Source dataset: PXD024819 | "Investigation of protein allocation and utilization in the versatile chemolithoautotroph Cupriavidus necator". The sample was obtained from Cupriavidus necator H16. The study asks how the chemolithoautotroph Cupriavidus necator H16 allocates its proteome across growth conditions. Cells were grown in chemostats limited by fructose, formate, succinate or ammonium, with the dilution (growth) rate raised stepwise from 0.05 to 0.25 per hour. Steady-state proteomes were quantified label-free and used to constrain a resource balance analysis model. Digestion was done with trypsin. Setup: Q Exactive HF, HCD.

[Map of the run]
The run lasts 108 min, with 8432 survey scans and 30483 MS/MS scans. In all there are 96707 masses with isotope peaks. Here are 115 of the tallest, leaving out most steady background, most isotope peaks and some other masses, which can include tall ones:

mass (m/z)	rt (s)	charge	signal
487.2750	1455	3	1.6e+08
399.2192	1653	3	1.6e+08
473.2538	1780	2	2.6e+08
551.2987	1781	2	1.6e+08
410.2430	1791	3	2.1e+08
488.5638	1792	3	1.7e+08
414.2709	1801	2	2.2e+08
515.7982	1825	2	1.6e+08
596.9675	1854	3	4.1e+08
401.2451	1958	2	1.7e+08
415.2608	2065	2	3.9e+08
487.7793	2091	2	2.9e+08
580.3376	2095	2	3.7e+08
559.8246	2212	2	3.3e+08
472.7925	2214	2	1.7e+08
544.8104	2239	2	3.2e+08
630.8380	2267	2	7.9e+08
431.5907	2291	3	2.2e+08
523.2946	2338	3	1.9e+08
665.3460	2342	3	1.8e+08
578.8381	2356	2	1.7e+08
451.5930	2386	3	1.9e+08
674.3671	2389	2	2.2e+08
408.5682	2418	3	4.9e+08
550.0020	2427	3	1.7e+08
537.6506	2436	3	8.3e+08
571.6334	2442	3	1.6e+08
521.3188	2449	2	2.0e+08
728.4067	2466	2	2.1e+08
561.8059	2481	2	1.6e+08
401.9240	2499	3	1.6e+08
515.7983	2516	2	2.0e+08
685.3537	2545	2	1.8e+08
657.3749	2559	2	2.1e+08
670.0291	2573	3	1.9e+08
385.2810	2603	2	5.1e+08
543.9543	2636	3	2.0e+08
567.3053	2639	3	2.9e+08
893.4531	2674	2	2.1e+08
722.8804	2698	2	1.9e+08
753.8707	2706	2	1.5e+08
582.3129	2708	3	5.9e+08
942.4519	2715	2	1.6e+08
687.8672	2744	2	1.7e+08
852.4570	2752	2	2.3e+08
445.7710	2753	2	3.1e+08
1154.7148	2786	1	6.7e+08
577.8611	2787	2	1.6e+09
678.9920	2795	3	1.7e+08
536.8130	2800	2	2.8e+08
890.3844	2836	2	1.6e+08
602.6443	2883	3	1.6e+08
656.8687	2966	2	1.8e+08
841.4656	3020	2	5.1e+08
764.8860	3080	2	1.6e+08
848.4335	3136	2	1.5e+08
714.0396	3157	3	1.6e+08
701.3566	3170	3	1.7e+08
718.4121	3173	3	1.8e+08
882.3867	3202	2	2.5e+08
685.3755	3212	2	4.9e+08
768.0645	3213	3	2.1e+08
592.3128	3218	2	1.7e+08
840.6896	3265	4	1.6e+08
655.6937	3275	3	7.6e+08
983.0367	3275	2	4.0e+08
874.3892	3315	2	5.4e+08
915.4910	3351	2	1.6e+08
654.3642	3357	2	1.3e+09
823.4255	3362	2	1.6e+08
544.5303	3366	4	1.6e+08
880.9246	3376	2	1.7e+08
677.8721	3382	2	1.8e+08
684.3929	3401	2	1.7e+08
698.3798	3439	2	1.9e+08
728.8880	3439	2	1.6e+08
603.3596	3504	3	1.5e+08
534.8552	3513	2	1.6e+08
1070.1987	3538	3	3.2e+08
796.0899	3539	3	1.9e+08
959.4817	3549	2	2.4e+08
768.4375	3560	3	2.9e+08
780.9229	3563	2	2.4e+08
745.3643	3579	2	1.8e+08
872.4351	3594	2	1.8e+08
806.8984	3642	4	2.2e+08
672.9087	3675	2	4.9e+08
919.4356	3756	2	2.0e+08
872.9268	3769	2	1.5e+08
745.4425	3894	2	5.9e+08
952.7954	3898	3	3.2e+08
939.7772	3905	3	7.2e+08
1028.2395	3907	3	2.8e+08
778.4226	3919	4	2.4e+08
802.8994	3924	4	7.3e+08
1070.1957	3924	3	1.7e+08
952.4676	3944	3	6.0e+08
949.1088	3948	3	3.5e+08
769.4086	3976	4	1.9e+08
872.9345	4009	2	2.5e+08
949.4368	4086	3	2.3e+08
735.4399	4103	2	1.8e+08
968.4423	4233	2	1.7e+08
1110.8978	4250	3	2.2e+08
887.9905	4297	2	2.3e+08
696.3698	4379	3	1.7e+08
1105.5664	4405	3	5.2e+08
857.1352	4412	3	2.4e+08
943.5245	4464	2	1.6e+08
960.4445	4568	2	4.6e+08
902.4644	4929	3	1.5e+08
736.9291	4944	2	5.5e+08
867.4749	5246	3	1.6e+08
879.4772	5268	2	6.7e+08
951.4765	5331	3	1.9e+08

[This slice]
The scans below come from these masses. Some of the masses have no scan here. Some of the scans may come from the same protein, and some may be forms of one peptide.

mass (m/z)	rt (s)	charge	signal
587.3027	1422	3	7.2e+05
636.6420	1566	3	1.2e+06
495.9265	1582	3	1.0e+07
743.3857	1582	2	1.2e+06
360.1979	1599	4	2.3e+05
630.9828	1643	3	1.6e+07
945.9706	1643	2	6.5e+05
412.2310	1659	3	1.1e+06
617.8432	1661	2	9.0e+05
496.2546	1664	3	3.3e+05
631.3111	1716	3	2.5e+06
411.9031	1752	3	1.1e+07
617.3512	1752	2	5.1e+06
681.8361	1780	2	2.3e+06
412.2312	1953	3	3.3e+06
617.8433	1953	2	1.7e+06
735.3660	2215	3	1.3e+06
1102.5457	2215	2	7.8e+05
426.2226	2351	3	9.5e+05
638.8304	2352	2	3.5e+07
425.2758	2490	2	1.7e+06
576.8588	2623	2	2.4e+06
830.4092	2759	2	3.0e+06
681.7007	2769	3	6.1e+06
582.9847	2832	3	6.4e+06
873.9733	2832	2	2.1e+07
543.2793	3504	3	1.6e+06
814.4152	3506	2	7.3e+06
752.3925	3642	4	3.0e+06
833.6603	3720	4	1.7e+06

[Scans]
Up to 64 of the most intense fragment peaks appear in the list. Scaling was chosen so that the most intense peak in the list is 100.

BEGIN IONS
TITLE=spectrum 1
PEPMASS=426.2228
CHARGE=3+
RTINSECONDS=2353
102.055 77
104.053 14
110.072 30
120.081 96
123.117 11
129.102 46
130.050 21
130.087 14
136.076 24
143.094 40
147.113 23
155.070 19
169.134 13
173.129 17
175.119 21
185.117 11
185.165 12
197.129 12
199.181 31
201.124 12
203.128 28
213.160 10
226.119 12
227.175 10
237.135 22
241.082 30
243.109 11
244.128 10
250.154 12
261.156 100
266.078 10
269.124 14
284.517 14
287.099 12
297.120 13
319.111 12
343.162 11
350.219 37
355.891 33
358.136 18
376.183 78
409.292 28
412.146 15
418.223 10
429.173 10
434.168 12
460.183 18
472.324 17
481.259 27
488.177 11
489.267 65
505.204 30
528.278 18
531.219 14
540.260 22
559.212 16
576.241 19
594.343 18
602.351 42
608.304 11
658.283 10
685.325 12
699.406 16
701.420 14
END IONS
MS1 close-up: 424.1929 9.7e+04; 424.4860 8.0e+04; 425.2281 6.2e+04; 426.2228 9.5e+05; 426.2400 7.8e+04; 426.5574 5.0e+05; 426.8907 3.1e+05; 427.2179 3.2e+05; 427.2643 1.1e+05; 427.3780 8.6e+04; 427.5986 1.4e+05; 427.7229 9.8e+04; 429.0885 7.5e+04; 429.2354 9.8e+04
Peptide call: FDGNAAVLLN[+0.9840]NK 0.98
Source protein: Large ribosomal subunit protein uL14 (rplN, Q0K629)
Labelled peaks:
147.113  y1
261.156  y2
376.183  y3
489.267  y4
602.351  y5
701.420  y6
434.168  b4
505.204  b5
576.241  b6
129.102  y1-H2O
130.087  y1-NH3
244.128  y2-NH3
488.177  b5-NH3
559.212  b6-NH3
658.283  b7-NH3
243.109  int. GNA
287.099  int. DGN
343.162  int. LN[+0.9840]N
358.136  int. DGNA
120.081  immonium F

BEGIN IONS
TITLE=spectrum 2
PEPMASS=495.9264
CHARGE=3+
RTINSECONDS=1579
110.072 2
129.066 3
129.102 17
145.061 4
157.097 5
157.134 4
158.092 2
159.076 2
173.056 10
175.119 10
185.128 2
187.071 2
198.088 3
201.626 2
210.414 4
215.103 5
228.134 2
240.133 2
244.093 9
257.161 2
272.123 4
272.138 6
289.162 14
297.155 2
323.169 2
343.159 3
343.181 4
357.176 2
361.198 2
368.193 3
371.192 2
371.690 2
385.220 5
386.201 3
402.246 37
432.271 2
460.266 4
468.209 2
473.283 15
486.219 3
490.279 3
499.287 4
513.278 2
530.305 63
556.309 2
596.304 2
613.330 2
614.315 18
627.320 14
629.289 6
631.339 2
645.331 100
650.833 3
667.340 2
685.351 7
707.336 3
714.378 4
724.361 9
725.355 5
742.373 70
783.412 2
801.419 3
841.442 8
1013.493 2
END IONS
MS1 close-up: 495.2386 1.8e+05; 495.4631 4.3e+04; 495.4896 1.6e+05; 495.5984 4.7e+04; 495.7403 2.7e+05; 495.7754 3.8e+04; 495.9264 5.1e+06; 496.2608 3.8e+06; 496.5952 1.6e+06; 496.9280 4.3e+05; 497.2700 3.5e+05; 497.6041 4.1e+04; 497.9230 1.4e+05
Peptide call: KQEIDAGVDGALNR 0.99
Source protein: Ysc84 actin-binding domain-containing protein (H16_A0495, Q0KEC6)
Labelled peaks:
175.119  y1
289.162  y2
402.246  y3
201.626  y3 2+
473.283  y4
530.305  y5
645.331  y6
323.169  y6 2+
801.419  y8
257.161  b2
386.201  b3
499.287  b4
614.315  b5
685.351  b6
343.181  b6 2+
742.373  b7
371.690  b7 2+
841.442  b8
1013.493  b10
158.092  y1-NH3
272.138  y2-NH3
385.220  y3-NH3
513.278  y5-NH3
627.320  y6-H2O
783.412  y8-H2O
240.133  b2-NH3
368.193  b3-H2O
596.304  b5-H2O
667.340  b6-H2O
724.361  b7-H2O
714.378  a7
129.066  int. AG
129.102  int. GV-CO
145.061  int. DG-CO
157.097  int. GV
157.134  int. AL-CO
159.076  int. DA-CO
173.056  int. DG
185.128  int. AL
187.071  int. DA
215.103  int. VD
228.134  int. LN
244.093  int. DAG
272.123  int. GVD
343.159  int. DAGV
357.176  int. IDAG
371.192  int. QEI
486.219  int. QEID

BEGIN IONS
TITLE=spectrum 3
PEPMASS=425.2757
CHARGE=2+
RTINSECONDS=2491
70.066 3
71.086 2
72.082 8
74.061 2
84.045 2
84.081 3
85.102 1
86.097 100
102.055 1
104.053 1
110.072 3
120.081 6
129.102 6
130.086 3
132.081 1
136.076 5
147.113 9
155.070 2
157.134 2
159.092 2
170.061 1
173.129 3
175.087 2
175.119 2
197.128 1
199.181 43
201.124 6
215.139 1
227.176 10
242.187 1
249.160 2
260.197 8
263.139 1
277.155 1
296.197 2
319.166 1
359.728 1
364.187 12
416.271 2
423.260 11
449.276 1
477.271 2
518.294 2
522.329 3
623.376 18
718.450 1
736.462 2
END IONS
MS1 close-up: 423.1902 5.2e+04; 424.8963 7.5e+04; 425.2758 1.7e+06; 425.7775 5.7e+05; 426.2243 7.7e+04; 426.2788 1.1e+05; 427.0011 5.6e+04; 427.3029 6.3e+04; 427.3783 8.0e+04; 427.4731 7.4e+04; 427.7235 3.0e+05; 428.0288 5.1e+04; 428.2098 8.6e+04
Peptide call: LLTVYLK 0.99
Source protein: Methionine--tRNA ligase (metG, Q0K7K0)
Labelled peaks:
147.113  y1
260.197  y2
423.260  y3
522.329  y4
623.376  y5
736.462  y6
227.176  b2
129.102  y1-H2O
130.086  y1-NH3
242.187  y2-H2O
718.450  y6-H2O
359.728  y6-H2O 2+
199.181  a2
416.271  parent-H2O 2+
173.129  int. TV-CO
197.128  int. LT-H2O
201.124  int. TV
215.139  int. LT
249.160  int. YL-CO
263.139  int. VY
277.155  int. YL
364.187  int. TVY
477.271  int. LTVY
72.082  immonium V
74.061  immonium T
84.081  immonium K-NH3
86.097  immonium L/I
136.076  immonium Y

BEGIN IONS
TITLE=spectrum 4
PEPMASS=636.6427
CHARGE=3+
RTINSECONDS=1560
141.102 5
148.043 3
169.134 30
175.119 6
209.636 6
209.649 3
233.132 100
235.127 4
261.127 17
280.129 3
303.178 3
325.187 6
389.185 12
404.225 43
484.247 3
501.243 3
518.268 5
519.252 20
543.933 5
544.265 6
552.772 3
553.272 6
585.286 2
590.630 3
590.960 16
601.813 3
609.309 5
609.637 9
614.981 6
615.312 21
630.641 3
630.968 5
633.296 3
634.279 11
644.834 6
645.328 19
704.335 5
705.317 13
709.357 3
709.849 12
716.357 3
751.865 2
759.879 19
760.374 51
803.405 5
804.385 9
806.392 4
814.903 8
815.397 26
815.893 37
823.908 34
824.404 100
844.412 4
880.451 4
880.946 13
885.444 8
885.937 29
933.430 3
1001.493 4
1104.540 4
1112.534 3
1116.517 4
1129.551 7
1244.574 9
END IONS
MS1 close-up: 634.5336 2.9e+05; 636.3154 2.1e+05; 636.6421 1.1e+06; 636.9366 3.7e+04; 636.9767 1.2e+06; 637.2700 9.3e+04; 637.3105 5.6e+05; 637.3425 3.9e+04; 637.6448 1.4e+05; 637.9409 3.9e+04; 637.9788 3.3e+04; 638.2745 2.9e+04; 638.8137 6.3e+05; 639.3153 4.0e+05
Peptide call: M[+15.9949]IQTESRLEVADN[+0.9840]TGAR 0.99
Source protein: Large ribosomal subunit protein uL14 (rplN, Q0K629)
Labelled peaks:
175.119  y1
303.178  y3
404.225  y4
519.252  y5
634.279  y6
705.317  y7
804.385  y8
933.430  y9
601.813  y11 2+
645.328  y12 2+
709.849  y13 2+
760.374  y14 2+
824.404  y15 2+
880.946  y16 2+
261.127  b2
389.185  b3
1104.540  b9
552.772  b9 2+
501.243  y5-H2O
751.865  y14-NH3 2+
815.397  y15-H2O 2+
815.893  y15-NH3 2+
325.187  b3-CH4SO
233.132  a2
615.312  parent-CH4SO 3+
630.641  parent-H2O 3+
630.968  parent-NH3 3+

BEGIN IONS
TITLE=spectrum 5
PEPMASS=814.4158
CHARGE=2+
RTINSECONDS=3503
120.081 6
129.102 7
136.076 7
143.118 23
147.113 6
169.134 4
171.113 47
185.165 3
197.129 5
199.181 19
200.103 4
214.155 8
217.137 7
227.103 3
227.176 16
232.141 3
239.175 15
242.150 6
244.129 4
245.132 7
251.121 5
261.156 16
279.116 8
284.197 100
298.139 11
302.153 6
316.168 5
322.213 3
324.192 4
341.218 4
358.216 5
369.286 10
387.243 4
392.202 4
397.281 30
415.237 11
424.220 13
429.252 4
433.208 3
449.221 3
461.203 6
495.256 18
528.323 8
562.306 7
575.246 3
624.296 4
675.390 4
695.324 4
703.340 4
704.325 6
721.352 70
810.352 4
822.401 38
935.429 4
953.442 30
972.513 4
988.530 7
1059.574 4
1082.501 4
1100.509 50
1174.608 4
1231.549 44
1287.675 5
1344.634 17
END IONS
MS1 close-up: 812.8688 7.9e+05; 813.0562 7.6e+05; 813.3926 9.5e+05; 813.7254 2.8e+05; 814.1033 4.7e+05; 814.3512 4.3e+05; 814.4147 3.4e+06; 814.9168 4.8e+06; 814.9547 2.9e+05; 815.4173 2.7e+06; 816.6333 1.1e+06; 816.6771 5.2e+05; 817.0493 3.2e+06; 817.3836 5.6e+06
Peptide call: AVIIMFMTPEAYNK 0.99
Source protein: Ysc84 actin-binding domain-containing protein (H16_A0495, Q0KEC6)
Labelled peaks:
147.113  y1
261.156  y2
424.220  y3
495.256  y4
624.296  y5
721.352  y6
822.401  y7
953.442  y8
1100.509  y9
1231.549  y10
1344.634  y11
171.113  b2
284.197  b3
397.281  b4
528.323  b5
675.390  b6
129.102  y1-H2O
244.129  y2-NH3
703.340  y6-H2O
704.325  y6-NH3
935.429  y8-H2O
1082.501  y9-H2O
143.118  a2
369.286  a4
199.181  int. II-CO
217.137  int. IM-CO
227.103  int. PE
227.176  int. II
245.132  int. IM
251.121  int. MF-CO
279.116  int. MF
298.139  int. PEA
358.216  int. IIM
392.202  int. IMF
461.203  int. PEAY
575.246  int. PEAYN
120.081  immonium F
136.076  immonium Y

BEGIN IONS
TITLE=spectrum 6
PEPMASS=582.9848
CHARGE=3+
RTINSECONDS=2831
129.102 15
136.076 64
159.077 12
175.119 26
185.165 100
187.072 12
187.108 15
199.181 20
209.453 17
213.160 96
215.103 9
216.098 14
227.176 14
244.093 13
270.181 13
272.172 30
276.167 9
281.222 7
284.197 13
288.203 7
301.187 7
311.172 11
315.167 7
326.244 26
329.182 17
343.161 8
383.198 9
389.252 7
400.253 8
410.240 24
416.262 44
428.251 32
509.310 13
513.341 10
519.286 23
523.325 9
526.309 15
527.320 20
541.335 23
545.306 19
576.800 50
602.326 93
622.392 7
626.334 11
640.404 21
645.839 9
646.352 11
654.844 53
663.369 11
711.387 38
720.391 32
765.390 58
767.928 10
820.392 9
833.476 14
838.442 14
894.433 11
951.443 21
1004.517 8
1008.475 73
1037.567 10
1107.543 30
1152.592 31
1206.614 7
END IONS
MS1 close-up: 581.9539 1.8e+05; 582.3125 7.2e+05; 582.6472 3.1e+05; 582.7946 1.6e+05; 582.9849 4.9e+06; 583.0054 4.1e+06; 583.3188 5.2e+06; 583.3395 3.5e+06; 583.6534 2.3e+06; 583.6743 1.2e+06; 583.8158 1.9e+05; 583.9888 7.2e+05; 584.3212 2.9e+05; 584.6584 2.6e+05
Peptide call: VISAGLVVGGEYGEGALR 0.98
Source protein: Ysc84 actin-binding domain-containing protein (H16_A0495, Q0KEC6)
Labelled peaks:
175.119  y1
288.203  y2
416.262  y4
545.306  y5
602.326  y6
765.390  y7
383.198  y7 2+
894.433  y8
1008.475  y10
1107.543  y11
1206.614  y12
213.160  b2
428.251  b5
541.335  b6
640.404  b7
410.240  b5-H2O
523.325  b6-H2O
622.392  b7-H2O
185.165  a2
400.253  a5
513.341  a6
159.077  int. SA
187.072  int. GE
216.098  int. SAG
244.093  int. GGE
270.181  int. GLV
329.182  int. ISAG
343.161  int. VGGE
136.076  immonium Y

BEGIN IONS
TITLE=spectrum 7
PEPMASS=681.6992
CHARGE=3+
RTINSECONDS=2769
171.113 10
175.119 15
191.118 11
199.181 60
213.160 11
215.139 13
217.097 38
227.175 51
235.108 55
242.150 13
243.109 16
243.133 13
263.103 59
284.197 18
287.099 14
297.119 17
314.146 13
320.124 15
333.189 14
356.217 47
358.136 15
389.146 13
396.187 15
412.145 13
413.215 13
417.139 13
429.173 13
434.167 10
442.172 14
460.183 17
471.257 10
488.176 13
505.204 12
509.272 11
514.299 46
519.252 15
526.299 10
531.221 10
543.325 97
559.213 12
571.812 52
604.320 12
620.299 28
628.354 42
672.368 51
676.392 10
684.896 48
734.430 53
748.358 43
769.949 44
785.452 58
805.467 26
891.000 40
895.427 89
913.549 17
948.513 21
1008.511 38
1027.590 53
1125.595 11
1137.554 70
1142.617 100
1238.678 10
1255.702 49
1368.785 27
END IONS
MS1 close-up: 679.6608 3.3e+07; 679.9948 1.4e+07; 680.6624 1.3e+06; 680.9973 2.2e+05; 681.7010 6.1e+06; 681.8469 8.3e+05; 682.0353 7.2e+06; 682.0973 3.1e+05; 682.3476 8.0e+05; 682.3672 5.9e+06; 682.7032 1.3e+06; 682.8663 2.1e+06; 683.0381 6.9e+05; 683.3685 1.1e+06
Relative to scan 1, the neutral mass is about 766.43 Da heavier. Shared peaks include scan 1's b4 and b5. Shifted by that mass: that scan's y1 to 913.549 (y8 here), y2 to 1027.590 (y9 here), y3 to 1142.617 (y10 here), y4 to 1255.702 (y11 here), y5 to 1368.785 (y12 here).
Peptide call: FDGNAAVLLN[+0.9840]NKLEPIGTR 0.98
Source protein: Large ribosomal subunit protein uL14 (rplN, Q0K629)
Labelled peaks:
175.119  y1
333.189  y3
543.325  y5
672.368  y6
785.452  y7
913.549  y8
1027.590  y9
514.299  y9 2+
1142.617  y10
571.812  y10 2+
1255.702  y11
628.354  y11 2+
1368.785  y12
684.896  y12 2+
734.430  y13 2+
769.949  y14 2+
805.467  y15 2+
891.000  y17 2+
948.513  y18 2+
263.103  b2
320.124  b3
434.167  b4
505.204  b5
526.299  y5-NH3
1125.595  y10-NH3
1238.678  y11-NH3
417.139  b4-NH3
488.176  b5-NH3
559.213  b6-NH3
235.108  a2
171.113  int. AV
199.181  int. LL-CO
213.160  int. VL
215.139  int. LE-CO
227.175  int. LL
242.150  int. AAV
243.109  int. GNA
243.133  int. LE
284.197  int. AVL
287.099  int. DGN
314.146  int. GNAA
358.136  int. DGNA
471.257  int. LN[+0.9840]NK

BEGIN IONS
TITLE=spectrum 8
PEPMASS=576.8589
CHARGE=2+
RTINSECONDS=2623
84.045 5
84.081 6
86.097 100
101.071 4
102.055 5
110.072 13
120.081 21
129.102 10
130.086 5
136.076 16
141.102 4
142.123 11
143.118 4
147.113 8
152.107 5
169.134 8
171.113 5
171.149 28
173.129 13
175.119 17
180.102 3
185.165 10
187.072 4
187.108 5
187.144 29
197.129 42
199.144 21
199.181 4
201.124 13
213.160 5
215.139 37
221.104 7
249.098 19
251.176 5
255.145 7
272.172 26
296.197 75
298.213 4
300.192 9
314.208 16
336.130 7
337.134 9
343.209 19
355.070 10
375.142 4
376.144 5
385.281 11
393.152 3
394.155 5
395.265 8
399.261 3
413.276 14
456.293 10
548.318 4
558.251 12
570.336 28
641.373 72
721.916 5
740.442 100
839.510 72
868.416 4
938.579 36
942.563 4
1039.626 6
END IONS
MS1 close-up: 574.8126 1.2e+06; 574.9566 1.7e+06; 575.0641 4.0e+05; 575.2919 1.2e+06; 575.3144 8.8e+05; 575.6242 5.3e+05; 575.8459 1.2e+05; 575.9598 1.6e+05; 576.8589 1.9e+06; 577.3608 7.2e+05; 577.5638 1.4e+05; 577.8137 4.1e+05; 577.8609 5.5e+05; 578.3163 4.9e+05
Peptide call: LTVVVANLAPR 0.99
Source protein: Methionine--tRNA ligase (metG, Q0K7K0)
Labelled peaks:
175.119  y1
272.172  y2
343.209  y3
456.293  y4
570.336  y5
641.373  y6
740.442  y7
839.510  y8
938.579  y9
1039.626  y10
215.139  b2
314.208  b3
413.276  b4
255.145  y2-NH3
197.129  b2-H2O
296.197  b3-H2O
395.265  b4-H2O
187.144  a2
385.281  a4
143.118  int. VA-CO
171.113  int. VA
171.149  int. VV-CO
173.129  int. TV-CO
199.144  int. VV
201.124  int. TV
298.213  int. VVV
300.192  int. TVV
399.261  int. TVVV
86.097  immonium L/I

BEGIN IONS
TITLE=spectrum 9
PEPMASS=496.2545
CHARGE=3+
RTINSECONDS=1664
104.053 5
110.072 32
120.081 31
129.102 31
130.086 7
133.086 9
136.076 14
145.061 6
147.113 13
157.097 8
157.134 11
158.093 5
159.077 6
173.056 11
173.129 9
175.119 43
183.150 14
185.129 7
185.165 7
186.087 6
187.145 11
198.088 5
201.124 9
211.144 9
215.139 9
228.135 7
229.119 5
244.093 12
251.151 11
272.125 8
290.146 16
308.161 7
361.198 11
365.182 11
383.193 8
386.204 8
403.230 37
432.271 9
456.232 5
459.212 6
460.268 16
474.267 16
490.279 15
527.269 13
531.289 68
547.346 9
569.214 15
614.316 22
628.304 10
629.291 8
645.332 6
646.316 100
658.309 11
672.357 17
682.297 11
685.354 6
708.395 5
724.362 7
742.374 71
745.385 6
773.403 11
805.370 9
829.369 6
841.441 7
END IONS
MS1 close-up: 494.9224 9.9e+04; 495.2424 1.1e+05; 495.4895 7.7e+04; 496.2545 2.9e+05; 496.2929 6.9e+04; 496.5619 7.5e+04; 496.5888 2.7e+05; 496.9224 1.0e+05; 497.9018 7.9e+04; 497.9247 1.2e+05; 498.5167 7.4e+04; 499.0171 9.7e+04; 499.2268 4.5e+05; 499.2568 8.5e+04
Compared with scan 2, this peptide measures about 0.98 Da heavier. Shared peaks include that scan's b3, b5, b6, b7, b8 and y1. Shifted by that mass: scan 2's y2 to 290.146, y3 to 403.230, y4 to 474.267, y5 to 531.289, y6 to 646.316.
Peptide call: KQEIDAGVDGALN[+0.9840]R 0.99
Source protein: Ysc84 actin-binding domain-containing protein (H16_A0495, Q0KEC6)
Labelled peaks:
175.119  y1
290.146  y2
403.230  y3
474.267  y4
531.289  y5
646.316  y6
745.385  y7
386.204  b3
614.316  b5
685.354  b6
742.374  b7
841.441  b8
158.093  y1-NH3
628.304  y6-H2O
629.291  y6-NH3
120.081  b2-H2O 2+
724.362  b7-H2O
129.102  int. GV-CO
145.061  int. DG-CO
157.097  int. GV
157.134  int. AL-CO
173.056  int. DG
185.129  int. AL
201.124  int. ID-CO
228.135  int. AGV
229.119  int. ID
244.093  int. DAG
272.125  int. GVD

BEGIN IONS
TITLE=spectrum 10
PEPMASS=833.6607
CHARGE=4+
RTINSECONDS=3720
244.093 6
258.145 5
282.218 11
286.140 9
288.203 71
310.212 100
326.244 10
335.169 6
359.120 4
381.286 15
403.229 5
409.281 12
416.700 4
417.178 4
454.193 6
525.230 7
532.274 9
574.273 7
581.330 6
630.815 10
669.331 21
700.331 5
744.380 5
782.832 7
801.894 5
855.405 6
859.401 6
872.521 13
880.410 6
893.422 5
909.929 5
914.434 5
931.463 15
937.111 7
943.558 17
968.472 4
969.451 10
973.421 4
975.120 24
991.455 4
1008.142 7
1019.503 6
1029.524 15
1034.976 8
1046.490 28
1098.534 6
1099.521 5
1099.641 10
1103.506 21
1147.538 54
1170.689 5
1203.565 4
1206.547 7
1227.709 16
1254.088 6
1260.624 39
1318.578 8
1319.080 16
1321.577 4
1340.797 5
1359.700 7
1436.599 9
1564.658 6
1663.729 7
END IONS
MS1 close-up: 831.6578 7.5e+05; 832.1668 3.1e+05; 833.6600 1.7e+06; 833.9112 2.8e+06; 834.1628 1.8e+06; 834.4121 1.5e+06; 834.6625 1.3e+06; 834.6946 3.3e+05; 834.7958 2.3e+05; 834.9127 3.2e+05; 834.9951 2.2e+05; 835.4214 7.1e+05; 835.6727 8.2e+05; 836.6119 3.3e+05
Peptide call: no peptide assigned

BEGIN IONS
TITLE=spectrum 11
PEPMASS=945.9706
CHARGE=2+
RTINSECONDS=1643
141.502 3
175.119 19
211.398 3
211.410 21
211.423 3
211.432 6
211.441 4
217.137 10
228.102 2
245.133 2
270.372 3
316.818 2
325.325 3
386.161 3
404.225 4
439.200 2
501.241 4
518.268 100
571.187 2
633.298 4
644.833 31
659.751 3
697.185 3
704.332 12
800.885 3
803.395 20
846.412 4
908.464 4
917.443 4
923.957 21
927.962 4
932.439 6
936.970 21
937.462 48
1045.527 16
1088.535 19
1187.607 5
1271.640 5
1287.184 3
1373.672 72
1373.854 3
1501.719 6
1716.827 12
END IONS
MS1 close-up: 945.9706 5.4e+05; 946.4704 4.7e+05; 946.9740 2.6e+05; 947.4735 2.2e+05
Peptide call: MIQTESRLEVADNTGAR 0.99
Source protein: Large ribosomal subunit protein uL14 (rplN, Q0K629)
Labelled peaks:
175.119  y1
404.225  y4
518.268  y5
633.298  y6
704.332  y7
803.395  y8
932.439  y9
1045.527  y10
644.833  y12 2+
245.133  b2
846.412  b7
1088.535  b9
1187.607  b10
1373.672  b12
1716.827  b16
501.241  y5-NH3
1271.640  y12-NH3
1501.719  y14-NH3
217.137  a2
936.970  parent-H2O 2+
937.462  parent-NH3 2+

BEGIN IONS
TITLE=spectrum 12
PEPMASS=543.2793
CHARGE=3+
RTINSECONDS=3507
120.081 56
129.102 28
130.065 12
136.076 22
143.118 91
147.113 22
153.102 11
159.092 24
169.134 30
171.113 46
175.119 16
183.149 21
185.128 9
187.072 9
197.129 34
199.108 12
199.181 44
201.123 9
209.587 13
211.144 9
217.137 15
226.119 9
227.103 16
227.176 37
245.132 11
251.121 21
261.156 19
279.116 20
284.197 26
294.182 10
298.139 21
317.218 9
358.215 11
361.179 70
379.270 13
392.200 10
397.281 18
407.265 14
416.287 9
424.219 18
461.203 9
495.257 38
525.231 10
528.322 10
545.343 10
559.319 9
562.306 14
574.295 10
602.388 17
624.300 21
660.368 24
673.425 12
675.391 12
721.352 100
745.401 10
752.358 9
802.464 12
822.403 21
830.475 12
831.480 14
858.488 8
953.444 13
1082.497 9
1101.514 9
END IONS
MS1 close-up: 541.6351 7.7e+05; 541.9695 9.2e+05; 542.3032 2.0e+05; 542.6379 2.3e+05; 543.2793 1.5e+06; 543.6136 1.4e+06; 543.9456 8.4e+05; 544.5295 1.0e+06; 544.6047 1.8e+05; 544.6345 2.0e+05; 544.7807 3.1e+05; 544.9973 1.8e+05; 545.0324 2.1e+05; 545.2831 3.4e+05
Same neutral mass as scan 5, at another charge and at about the same time. Shared peaks include scan 5's y1, y2, y3, y4, y5, y6, y7 and y8.
Peptide call: AVIIMFMTPEAYNK 0.99
Source protein: Ysc84 actin-binding domain-containing protein (H16_A0495, Q0KEC6)
Labelled peaks:
147.113  y1
261.156  y2
424.219  y3
495.257  y4
624.300  y5
721.352  y6
361.179  y6 2+
822.403  y7
953.444  y8
171.113  b2
284.197  b3
397.281  b4
528.322  b5
675.391  b6
129.102  y1-H2O
1082.497  y9-H2O
153.102  b2-H2O
379.270  b4-H2O
143.118  a2
199.108  int. TP
199.181  int. II-CO
217.137  int. IM-CO
227.103  int. PE
227.176  int. II
245.132  int. IM
251.121  int. MF-CO
279.116  int. MF
298.139  int. PEA
358.215  int. IIM
392.200  int. IMF
461.203  int. PEAY
120.081  immonium F
136.076  immonium Y

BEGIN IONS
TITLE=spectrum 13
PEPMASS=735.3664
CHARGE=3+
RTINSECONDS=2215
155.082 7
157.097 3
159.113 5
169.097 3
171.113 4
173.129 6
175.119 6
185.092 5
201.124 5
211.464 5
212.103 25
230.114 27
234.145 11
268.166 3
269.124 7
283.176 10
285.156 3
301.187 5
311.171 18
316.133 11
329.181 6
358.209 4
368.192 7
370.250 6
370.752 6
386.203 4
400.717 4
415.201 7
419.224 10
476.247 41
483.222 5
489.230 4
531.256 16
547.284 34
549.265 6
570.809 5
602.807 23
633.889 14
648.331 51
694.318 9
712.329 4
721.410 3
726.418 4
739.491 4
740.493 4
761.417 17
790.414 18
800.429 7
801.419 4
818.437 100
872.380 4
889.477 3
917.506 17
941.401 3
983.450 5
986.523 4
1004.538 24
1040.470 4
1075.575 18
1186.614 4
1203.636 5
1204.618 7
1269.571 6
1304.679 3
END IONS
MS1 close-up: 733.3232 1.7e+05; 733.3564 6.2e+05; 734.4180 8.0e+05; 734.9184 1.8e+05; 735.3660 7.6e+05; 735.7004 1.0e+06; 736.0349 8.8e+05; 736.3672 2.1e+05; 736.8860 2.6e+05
Peptide call: GATVGYYSTTQASVGLTAGGQSK 0.99
Source protein: Ysc84 actin-binding domain-containing protein (H16_A0495, Q0KEC6)
Labelled peaks:
234.145  y2
419.224  y4
476.247  y5
547.284  y6
648.331  y7
761.417  y8
818.437  y9
917.506  y10
1004.538  y11
1075.575  y12
1203.636  y13
1304.679  y14
230.114  b3
329.181  b4
386.203  b5
549.265  b6
712.329  b7
800.429  y9-H2O
400.717  y9-H2O 2+
986.523  y11-H2O
1186.614  y13-NH3
212.103  b3-H2O
311.171  b4-H2O
368.192  b5-H2O
531.256  b6-H2O
694.318  b7-H2O
983.450  b10-H2O
1269.571  b13-H2O
301.187  a4
358.209  a5
157.097  int. VG
171.113  int. GL
173.129  int. TV-CO
201.124  int. TV
483.222  int. VGYY

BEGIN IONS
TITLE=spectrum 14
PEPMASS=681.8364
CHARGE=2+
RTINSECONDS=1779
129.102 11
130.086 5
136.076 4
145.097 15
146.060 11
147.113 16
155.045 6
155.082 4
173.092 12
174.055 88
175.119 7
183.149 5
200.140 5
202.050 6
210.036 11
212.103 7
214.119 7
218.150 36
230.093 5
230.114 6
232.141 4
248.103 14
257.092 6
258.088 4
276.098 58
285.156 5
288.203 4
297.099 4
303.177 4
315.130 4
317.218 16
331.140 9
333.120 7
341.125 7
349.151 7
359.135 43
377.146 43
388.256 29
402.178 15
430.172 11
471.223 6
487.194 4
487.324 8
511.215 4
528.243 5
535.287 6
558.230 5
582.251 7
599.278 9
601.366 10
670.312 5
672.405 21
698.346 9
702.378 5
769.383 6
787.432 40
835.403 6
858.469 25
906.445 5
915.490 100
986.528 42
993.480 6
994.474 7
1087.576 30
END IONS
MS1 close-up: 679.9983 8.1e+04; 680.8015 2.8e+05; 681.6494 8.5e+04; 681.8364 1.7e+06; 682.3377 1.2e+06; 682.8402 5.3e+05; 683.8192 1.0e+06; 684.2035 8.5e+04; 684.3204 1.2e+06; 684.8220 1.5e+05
Peptide call: GW[+31.9898]TAGADANVAVAK 0.90
Source protein: Ysc84 actin-binding domain-containing protein (H16_A0495, Q0KEC6)
Labelled peaks:
147.113  y1
218.150  y2
317.218  y3
388.256  y4
487.324  y5
601.366  y6
672.405  y7
787.432  y8
858.469  y9
915.490  y10
986.528  y11
1087.576  y12
276.098  b2
377.146  b3
129.102  y1-H2O
130.086  y1-NH3
200.140  y2-H2O
535.287  y12-H2O 2+
258.088  b2-H2O
359.135  b3-H2O
430.172  b4-H2O
487.194  b5-H2O
558.230  b6-H2O
248.103  a2
349.151  a3
145.097  int. TA-CO
155.082  int. TA-H2O
173.092  int. TA
212.103  int. TAG-H2O
214.119  int. NV
230.114  int. TAG
285.156  int. ANV
315.130  int. AGAD

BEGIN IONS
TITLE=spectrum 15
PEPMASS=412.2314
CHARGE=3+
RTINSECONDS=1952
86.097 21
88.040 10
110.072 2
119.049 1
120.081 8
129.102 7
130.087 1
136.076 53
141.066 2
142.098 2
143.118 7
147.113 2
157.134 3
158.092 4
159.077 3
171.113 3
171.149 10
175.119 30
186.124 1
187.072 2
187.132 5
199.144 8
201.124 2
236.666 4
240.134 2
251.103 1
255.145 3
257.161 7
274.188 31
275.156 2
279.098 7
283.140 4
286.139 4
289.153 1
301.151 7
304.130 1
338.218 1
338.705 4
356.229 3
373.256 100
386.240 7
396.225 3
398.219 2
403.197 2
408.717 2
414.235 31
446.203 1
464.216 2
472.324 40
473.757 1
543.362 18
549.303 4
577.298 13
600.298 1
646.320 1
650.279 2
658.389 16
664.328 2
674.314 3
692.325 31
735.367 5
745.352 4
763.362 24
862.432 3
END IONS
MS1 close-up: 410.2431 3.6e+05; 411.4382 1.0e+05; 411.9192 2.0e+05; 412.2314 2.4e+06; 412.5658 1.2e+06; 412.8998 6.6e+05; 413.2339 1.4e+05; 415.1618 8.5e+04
Peptide call: KGDIYN[+0.9840]AVVVR 0.99
Source protein: Large ribosomal subunit protein uL14 (rplN, Q0K629)
Labelled peaks:
175.119  y1
274.188  y2
373.256  y3
187.132  y3 2+
472.324  y4
236.666  y4 2+
543.362  y5
658.389  y6
186.124  b2
301.151  b3
414.235  b4
577.298  b5
289.153  b5 2+
692.325  b6
763.362  b7
862.432  b8
158.092  y1-NH3
257.161  y2-NH3
356.229  y3-NH3
283.140  b3-H2O
396.225  b4-H2O
674.314  b6-H2O
745.352  b7-H2O
386.240  a4
549.303  a5
664.328  a6
735.367  a7
143.118  int. AV-CO
159.077  int. N[+0.9840]A-CO
171.113  int. AV
171.149  int. VV-CO
187.072  int. N[+0.9840]A
199.144  int. VV
251.103  int. YN[+0.9840]-CO
279.098  int. YN[+0.9840]
286.139  int. GDI
86.097  immonium L/I
88.040  immonium D
136.076  immonium Y

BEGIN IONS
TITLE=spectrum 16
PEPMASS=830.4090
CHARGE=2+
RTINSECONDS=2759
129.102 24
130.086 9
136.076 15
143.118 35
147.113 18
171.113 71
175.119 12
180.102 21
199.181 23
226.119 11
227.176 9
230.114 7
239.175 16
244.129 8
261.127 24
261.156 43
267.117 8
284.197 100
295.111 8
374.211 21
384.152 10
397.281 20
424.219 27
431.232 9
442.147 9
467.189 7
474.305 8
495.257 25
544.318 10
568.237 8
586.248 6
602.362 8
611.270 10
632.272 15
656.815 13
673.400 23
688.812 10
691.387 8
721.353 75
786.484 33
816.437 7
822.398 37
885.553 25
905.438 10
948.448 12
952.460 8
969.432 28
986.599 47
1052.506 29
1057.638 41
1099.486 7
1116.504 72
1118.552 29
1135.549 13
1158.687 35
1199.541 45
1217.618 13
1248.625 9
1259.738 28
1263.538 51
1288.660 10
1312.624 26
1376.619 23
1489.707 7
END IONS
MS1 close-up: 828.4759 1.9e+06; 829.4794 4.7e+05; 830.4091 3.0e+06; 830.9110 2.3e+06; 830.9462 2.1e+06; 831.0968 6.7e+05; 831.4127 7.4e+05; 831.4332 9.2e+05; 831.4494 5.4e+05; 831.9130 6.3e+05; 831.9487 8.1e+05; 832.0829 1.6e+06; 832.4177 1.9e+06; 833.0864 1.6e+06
Against scan 5, this peptide measures about 31.99 Da heavier. The peaks in common include that scan's b3, b4, y1, y2, y3, y4, y6 and y7. Moved by the same mass: that scan's y10 to 1263.538, y11 to 1376.619.
Peptide call: AVIIM[+15.9949]FM[+15.9949]TPEAYNK 0.99
Source protein: Ysc84 actin-binding domain-containing protein (H16_A0495, Q0KEC6)
Labelled peaks:
147.113  y1
261.156  y2
424.219  y3
495.257  y4
721.353  y6
822.398  y7
969.432  y8
1116.504  y9
1263.538  y10
632.272  y10 2+
1376.619  y11
688.812  y11 2+
1489.707  y12
171.113  b2
284.197  b3
397.281  b4
544.318  b5
691.387  b6
129.102  y1-H2O
130.086  y1-NH3
244.129  y2-NH3
905.438  y8-CH4SO
1052.506  y9-CH4SO
1099.486  y9-NH3
1199.541  y10-CH4SO
1312.624  y11-CH4SO
656.815  y11-CH4SO 2+
143.118  a2
199.181  int. II-CO
227.176  int. II
261.127  int. IM[+15.9949]
267.117  int. M[+15.9949]F-CO
295.111  int. M[+15.9949]F
374.211  int. IIM[+15.9949]
442.147  int. M[+15.9949]FM[+15.9949]
136.076  immonium Y

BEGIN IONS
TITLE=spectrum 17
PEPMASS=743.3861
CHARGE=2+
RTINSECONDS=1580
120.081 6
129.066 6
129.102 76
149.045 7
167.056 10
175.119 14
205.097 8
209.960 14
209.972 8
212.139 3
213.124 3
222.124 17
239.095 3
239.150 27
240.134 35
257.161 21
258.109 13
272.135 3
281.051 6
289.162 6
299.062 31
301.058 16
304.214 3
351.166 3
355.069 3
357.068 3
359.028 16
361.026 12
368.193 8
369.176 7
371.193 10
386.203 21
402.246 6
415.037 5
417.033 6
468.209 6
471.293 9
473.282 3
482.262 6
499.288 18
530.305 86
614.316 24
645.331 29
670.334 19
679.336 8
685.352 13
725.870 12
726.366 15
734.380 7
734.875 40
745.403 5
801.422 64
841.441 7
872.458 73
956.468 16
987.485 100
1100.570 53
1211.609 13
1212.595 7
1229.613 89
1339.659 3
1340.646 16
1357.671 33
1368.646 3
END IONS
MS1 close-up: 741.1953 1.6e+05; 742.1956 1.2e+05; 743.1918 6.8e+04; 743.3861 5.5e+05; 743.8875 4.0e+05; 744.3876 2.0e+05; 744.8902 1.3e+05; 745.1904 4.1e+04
Same neutral mass as scan 2, at another charge and at about the same time. Recurring here: scan 2's b8, y1, y2, y3, y4, y5, y6 and y8.
Peptide call: KQEIDAGVDGALNR 0.99
Source protein: Ysc84 actin-binding domain-containing protein (H16_A0495, Q0KEC6)
Labelled peaks:
175.119  y1
289.162  y2
402.246  y3
473.282  y4
530.305  y5
645.331  y6
801.422  y8
872.458  y9
987.485  y10
1100.570  y11
1229.613  y12
1357.671  y13
679.336  y13 2+
257.161  b2
386.203  b3
499.288  b4
614.316  b5
685.352  b6
841.441  b8
956.468  b9
272.135  y2-NH3
1211.609  y12-H2O
1212.595  y12-NH3
1339.659  y13-H2O
1340.646  y13-NH3
670.334  y13-H2O 2+
239.150  b2-H2O
240.134  b2-NH3
368.193  b3-H2O
369.176  b3-NH3
482.262  b4-NH3
471.293  a4
734.380  parent-H2O 2+
734.875  parent-NH3 2+
129.066  int. AG
258.109  int. QE
371.193  int. QEI

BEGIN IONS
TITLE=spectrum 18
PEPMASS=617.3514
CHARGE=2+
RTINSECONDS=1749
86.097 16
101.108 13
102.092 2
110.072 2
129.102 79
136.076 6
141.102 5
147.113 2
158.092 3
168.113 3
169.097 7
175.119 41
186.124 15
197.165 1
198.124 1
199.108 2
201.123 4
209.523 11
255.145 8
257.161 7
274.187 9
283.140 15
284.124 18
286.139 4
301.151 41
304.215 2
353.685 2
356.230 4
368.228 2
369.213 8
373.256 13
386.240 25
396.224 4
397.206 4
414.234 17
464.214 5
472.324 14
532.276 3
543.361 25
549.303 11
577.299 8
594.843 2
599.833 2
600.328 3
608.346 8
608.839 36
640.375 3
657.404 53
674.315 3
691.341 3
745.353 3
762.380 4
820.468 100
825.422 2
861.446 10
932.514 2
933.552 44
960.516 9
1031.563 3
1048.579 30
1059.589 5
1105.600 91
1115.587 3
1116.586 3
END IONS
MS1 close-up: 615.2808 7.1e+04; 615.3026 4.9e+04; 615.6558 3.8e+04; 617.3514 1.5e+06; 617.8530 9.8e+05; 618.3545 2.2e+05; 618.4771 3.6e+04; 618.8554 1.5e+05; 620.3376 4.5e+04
Relative to scan 15, the neutral mass is about 0.98 Da lighter. Recurring here: scan 15's b3, b4, b5, y1, y2, y3, y4 and y5. Moved by the same mass: scan 15's b6 to 691.341, b7 to 762.380, b8 to 861.446, y6 to 657.404.
Peptide call: KGDIYNAVVVR 0.99
Source protein: Large ribosomal subunit protein uL14 (rplN, Q0K629)
Labelled peaks:
175.119  y1
274.187  y2
373.256  y3
472.324  y4
543.361  y5
657.404  y6
820.468  y7
933.552  y8
1048.579  y9
1105.600  y10
186.124  b2
301.151  b3
414.234  b4
577.299  b5
691.341  b6
762.380  b7
861.446  b8
960.516  b9
1059.589  b10
158.092  y1-NH3
257.161  y2-NH3
356.230  y3-NH3
640.375  y6-NH3
168.113  b2-H2O
169.097  b2-NH3
283.140  b3-H2O
284.124  b3-NH3
396.224  b4-H2O
397.206  b4-NH3
674.315  b6-NH3
745.353  b7-NH3
101.108  a1
386.240  a4
549.303  a5
932.514  a9
608.346  parent-H2O 2+
608.839  parent-NH3 2+
286.139  int. GDI
86.097  immonium L/I
136.076  immonium Y

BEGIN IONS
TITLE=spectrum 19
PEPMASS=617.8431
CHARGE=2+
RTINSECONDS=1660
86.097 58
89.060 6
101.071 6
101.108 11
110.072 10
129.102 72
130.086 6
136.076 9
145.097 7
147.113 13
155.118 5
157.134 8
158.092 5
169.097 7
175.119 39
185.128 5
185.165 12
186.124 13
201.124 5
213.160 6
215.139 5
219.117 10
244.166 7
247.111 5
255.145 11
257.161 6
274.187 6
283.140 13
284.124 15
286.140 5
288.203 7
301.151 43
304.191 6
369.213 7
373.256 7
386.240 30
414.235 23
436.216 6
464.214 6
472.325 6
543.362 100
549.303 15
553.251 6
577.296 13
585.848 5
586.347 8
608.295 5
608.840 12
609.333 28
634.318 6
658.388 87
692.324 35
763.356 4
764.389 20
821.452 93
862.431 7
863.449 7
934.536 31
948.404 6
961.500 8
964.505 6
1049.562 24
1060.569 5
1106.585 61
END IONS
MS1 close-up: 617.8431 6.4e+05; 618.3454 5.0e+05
The same neutral mass as scan 15, in a different charge state, but 5 min earlier. Recurring here: scan 15's b7, b8, y1, y2, y3, y4, y5 and y6.
Peptide call: KGDIYN[+0.9840]AVVVR 0.99
Source protein: Large ribosomal subunit protein uL14 (rplN, Q0K629)
Labelled peaks:
175.119  y1
274.187  y2
373.256  y3
472.325  y4
543.362  y5
658.388  y6
821.452  y7
934.536  y8
1049.562  y9
1106.585  y10
186.124  b2
301.151  b3
414.235  b4
577.296  b5
692.324  b6
763.356  b7
862.431  b8
961.500  b9
1060.569  b10
158.092  y1-NH3
257.161  y2-NH3
169.097  b2-NH3
283.140  b3-H2O
284.124  b3-NH3
101.108  a1
386.240  a4
549.303  a5
608.840  parent-H2O 2+
609.333  parent-NH3 2+
286.140  int. GDI
86.097  immonium L/I
136.076  immonium Y

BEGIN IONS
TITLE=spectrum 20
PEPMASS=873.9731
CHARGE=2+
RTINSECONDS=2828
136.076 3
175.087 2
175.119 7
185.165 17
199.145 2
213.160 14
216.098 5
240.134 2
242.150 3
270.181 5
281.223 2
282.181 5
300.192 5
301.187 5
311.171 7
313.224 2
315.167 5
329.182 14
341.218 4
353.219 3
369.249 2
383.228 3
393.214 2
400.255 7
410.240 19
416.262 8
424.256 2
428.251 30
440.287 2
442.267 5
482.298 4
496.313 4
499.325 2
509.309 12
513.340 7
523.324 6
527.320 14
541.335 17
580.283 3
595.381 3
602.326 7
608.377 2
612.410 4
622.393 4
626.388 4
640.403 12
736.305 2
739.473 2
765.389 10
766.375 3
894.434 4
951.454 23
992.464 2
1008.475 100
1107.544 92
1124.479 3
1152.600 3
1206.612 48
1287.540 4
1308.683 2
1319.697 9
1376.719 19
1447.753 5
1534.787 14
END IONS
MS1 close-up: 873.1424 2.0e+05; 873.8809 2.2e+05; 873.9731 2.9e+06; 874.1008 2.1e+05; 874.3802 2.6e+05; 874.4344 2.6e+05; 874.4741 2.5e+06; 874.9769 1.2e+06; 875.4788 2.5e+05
The same neutral mass as scan 6, in a different charge state and at about the same time. The peaks in common include that scan's y1, y4, y6, y7, y8, y10, y11 and y12.
Peptide call: VISAGLVVGGEYGEGALR 0.99
Source protein: Ysc84 actin-binding domain-containing protein (H16_A0495, Q0KEC6)
Labelled peaks:
175.119  y1
416.262  y4
602.326  y6
765.389  y7
894.434  y8
951.454  y9
1008.475  y10
1107.544  y11
1206.612  y12
1319.697  y13
1376.719  y14
1447.753  y15
1534.787  y16
213.160  b2
300.192  b3
428.251  b5
541.335  b6
640.403  b7
739.473  b8
282.181  b3-H2O
353.219  b4-H2O
410.240  b5-H2O
523.324  b6-H2O
622.393  b7-H2O
185.165  a2
400.255  a5
513.340  a6
612.410  a7
199.145  int. VV
216.098  int. SAG
242.150  int. AGL
270.181  int. GLV
329.182  int. ISAG
341.218  int. AGLV
369.249  int. GLVV
136.076  immonium Y

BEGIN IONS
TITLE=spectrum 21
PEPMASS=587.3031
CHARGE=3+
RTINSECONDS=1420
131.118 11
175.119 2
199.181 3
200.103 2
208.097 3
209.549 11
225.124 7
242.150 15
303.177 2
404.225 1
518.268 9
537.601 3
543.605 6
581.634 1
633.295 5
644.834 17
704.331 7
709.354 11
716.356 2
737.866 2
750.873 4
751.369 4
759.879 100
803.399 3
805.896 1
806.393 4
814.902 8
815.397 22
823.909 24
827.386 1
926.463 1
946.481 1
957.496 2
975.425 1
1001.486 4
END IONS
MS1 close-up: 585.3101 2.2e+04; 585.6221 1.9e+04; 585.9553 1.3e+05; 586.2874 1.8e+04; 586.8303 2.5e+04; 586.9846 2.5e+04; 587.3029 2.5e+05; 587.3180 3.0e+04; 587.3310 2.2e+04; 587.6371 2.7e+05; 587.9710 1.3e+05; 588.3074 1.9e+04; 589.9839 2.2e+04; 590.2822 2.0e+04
Relative to scan 11, this peptide measures about 131.04 Da lighter. Shared peaks include that scan's y1, y4, y5, y6, y7, y8 and y12 2+. Moved by the same mass: scan 11's b9 to 957.496 (b8 here).
Peptide call: IQTESRLEVADNTGAR 0.99
Source protein: Large ribosomal subunit protein uL14 (rplN, Q0K629)
Labelled peaks:
175.119  y1
303.177  y3
404.225  y4
518.268  y5
633.295  y6
704.331  y7
803.399  y8
644.834  y12 2+
709.354  y13 2+
759.879  y14 2+
823.909  y15 2+
242.150  b2
957.496  b8
750.873  y14-H2O 2+
751.369  y14-NH3 2+
814.902  y15-H2O 2+
815.397  y15-NH3 2+
225.124  b2-NH3

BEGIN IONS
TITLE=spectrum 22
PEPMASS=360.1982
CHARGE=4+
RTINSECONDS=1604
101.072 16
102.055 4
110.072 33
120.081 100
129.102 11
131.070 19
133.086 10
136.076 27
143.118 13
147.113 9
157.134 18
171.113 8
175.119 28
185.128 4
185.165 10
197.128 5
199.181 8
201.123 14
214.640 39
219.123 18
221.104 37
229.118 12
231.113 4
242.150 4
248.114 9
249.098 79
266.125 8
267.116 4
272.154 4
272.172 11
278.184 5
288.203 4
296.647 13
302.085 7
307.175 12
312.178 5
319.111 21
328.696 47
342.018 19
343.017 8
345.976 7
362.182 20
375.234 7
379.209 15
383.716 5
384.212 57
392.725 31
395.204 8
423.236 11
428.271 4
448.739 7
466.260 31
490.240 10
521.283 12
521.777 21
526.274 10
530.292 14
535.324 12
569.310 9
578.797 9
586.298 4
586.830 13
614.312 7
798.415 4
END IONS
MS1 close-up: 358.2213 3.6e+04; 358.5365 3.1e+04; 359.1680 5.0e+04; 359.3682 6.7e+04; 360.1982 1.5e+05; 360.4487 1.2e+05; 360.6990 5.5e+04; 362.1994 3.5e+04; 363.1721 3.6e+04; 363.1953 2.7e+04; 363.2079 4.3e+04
Peptide call: QHLQFQLDRPR 0.99
Source protein: N-acetyltransferase (H16_A1117, Q0KCL3)
Labelled peaks:
175.119  y1
272.172  y2
428.271  y3
214.640  y3 2+
272.154  y4 2+
328.696  y5 2+
392.725  y6 2+
466.260  y7 2+
530.292  y8 2+
586.830  y9 2+
266.125  b2
379.209  b3
526.274  y4-NH3
383.716  y6-H2O 2+
384.212  y6-NH3 2+
521.283  y8-H2O 2+
521.777  y8-NH3 2+
248.114  b2-H2O
249.098  b2-NH3
362.182  b3-NH3
490.240  b4-NH3
101.072  a1
201.123  int. LD-CO
229.118  int. LD
242.150  int. LQ
110.072  immonium H
120.081  immonium F

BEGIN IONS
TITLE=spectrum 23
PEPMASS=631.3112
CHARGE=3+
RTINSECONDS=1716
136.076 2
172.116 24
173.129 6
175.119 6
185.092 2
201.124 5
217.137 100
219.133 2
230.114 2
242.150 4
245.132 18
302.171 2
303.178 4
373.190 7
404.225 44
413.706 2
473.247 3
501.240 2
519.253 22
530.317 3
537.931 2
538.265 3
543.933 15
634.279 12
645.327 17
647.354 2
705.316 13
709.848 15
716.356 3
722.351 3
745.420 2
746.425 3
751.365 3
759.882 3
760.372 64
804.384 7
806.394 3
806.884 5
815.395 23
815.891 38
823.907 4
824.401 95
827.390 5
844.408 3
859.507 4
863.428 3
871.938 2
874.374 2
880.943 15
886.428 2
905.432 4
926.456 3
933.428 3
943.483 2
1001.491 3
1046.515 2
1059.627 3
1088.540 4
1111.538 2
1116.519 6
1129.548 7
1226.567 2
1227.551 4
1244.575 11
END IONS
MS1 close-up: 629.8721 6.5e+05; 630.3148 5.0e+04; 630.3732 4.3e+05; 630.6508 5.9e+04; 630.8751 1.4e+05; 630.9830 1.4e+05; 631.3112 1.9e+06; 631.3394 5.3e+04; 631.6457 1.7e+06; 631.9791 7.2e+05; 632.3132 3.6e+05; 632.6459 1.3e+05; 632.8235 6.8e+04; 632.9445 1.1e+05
Relative to scan 11, this peptide measures about 0.99 Da heavier. Shared peaks include that scan's b2, b9, y1 and y4. Moved by the same mass: scan 11's y5 to 519.253, y6 to 634.279, y7 to 705.316, y8 to 804.384, y9 to 933.428.
Peptide call: MIQTESRLEVADN[+0.9840]TGAR 0.99
Source protein: Large ribosomal subunit protein uL14 (rplN, Q0K629)
Labelled peaks:
175.119  y1
303.178  y3
404.225  y4
519.253  y5
634.279  y6
705.316  y7
804.384  y8
933.428  y9
1046.515  y10
645.327  y12 2+
709.848  y13 2+
760.372  y14 2+
824.401  y15 2+
880.943  y16 2+
245.132  b2
373.190  b3
1088.540  b9
501.240  y5-H2O
751.365  y14-H2O 2+
815.395  y15-H2O 2+
815.891  y15-NH3 2+
871.938  y16-H2O 2+
217.137  a2
230.114  int. QT
242.150  int. IQ

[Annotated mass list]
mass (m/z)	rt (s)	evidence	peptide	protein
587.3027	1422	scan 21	IQTESRLEVADNTGAR	rplN
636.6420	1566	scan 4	M[+15.9949]IQTESRLEVADN[+0.9840]TGAR	rplN
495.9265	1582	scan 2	KQEIDAGVDGALNR	Ysc84 actin-binding domain-containing protein (Q0KEC6)
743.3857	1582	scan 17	KQEIDAGVDGALNR	Ysc84 actin-binding domain-containing protein (Q0KEC6)
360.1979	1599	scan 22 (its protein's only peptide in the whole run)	QHLQFQLDRPR	N-acetyltransferase (Q0KCL3) (rests on one peptide)
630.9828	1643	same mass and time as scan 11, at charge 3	MIQTESRLEVADNTGAR	rplN
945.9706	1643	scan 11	MIQTESRLEVADNTGAR	rplN
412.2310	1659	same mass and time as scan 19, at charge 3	KGDIYN[+0.9840]AVVVR	rplN
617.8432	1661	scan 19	KGDIYN[+0.9840]AVVVR	rplN
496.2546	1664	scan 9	KQEIDAGVDGALN[+0.9840]R	Ysc84 actin-binding domain-containing protein (Q0KEC6)
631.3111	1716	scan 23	MIQTESRLEVADN[+0.9840]TGAR	rplN
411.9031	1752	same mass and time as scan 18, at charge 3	KGDIYNAVVVR	rplN
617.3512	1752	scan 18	KGDIYNAVVVR	rplN
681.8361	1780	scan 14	GW[+31.9898]TAGADANVAVAK	Ysc84 actin-binding domain-containing protein (Q0KEC6)
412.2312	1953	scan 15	KGDIYN[+0.9840]AVVVR	rplN
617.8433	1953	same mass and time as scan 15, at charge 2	KGDIYN[+0.9840]AVVVR	rplN
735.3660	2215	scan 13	GATVGYYSTTQASVGLTAGGQSK	Ysc84 actin-binding domain-containing protein (Q0KEC6)
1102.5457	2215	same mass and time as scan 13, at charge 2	GATVGYYSTTQASVGLTAGGQSK	Ysc84 actin-binding domain-containing protein (Q0KEC6)
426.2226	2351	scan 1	FDGNAAVLLN[+0.9840]NK	rplN
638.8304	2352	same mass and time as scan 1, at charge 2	FDGNAAVLLN[+0.9840]NK	rplN
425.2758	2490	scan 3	LLTVYLK	metG
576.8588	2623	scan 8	LTVVVANLAPR	metG
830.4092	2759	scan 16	AVIIM[+15.9949]FM[+15.9949]TPEAYNK	Ysc84 actin-binding domain-containing protein (Q0KEC6)
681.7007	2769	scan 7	FDGNAAVLLN[+0.9840]NKLEPIGTR	rplN
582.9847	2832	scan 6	VISAGLVVGGEYGEGALR	Ysc84 actin-binding domain-containing protein (Q0KEC6)
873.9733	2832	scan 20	VISAGLVVGGEYGEGALR	Ysc84 actin-binding domain-containing protein (Q0KEC6)
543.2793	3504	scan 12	AVIIMFMTPEAYNK	Ysc84 actin-binding domain-containing protein (Q0KEC6)
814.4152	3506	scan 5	AVIIMFMTPEAYNK	Ysc84 actin-binding domain-containing protein (Q0KEC6)
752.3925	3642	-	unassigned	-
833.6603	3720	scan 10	unassigned	-

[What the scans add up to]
- Scans 1, 4, 7, 11, 15, 18, 19, 21 and 23: 5 peptides of Large ribosomal subunit protein uL14 (rplN, Q0K629). These scans cover residues 1-17, 54-64 and 79-97 of its 122 residues.
- Scans 2, 5, 6, 9, 12, 13, 14, 16, 17 and 20: 5 peptides of Ysc84 actin-binding domain-containing protein (H16_A0495, Q0KEC6). These scans cover residues 40-53, 77-94, 97-133 and 139-152 of its 194 residues.
- Scans 3 and 8: 2 peptides of Methionine--tRNA ligase (metG, Q0K7K0). These scans cover residues 490-496 and 635-645 of its 686 residues.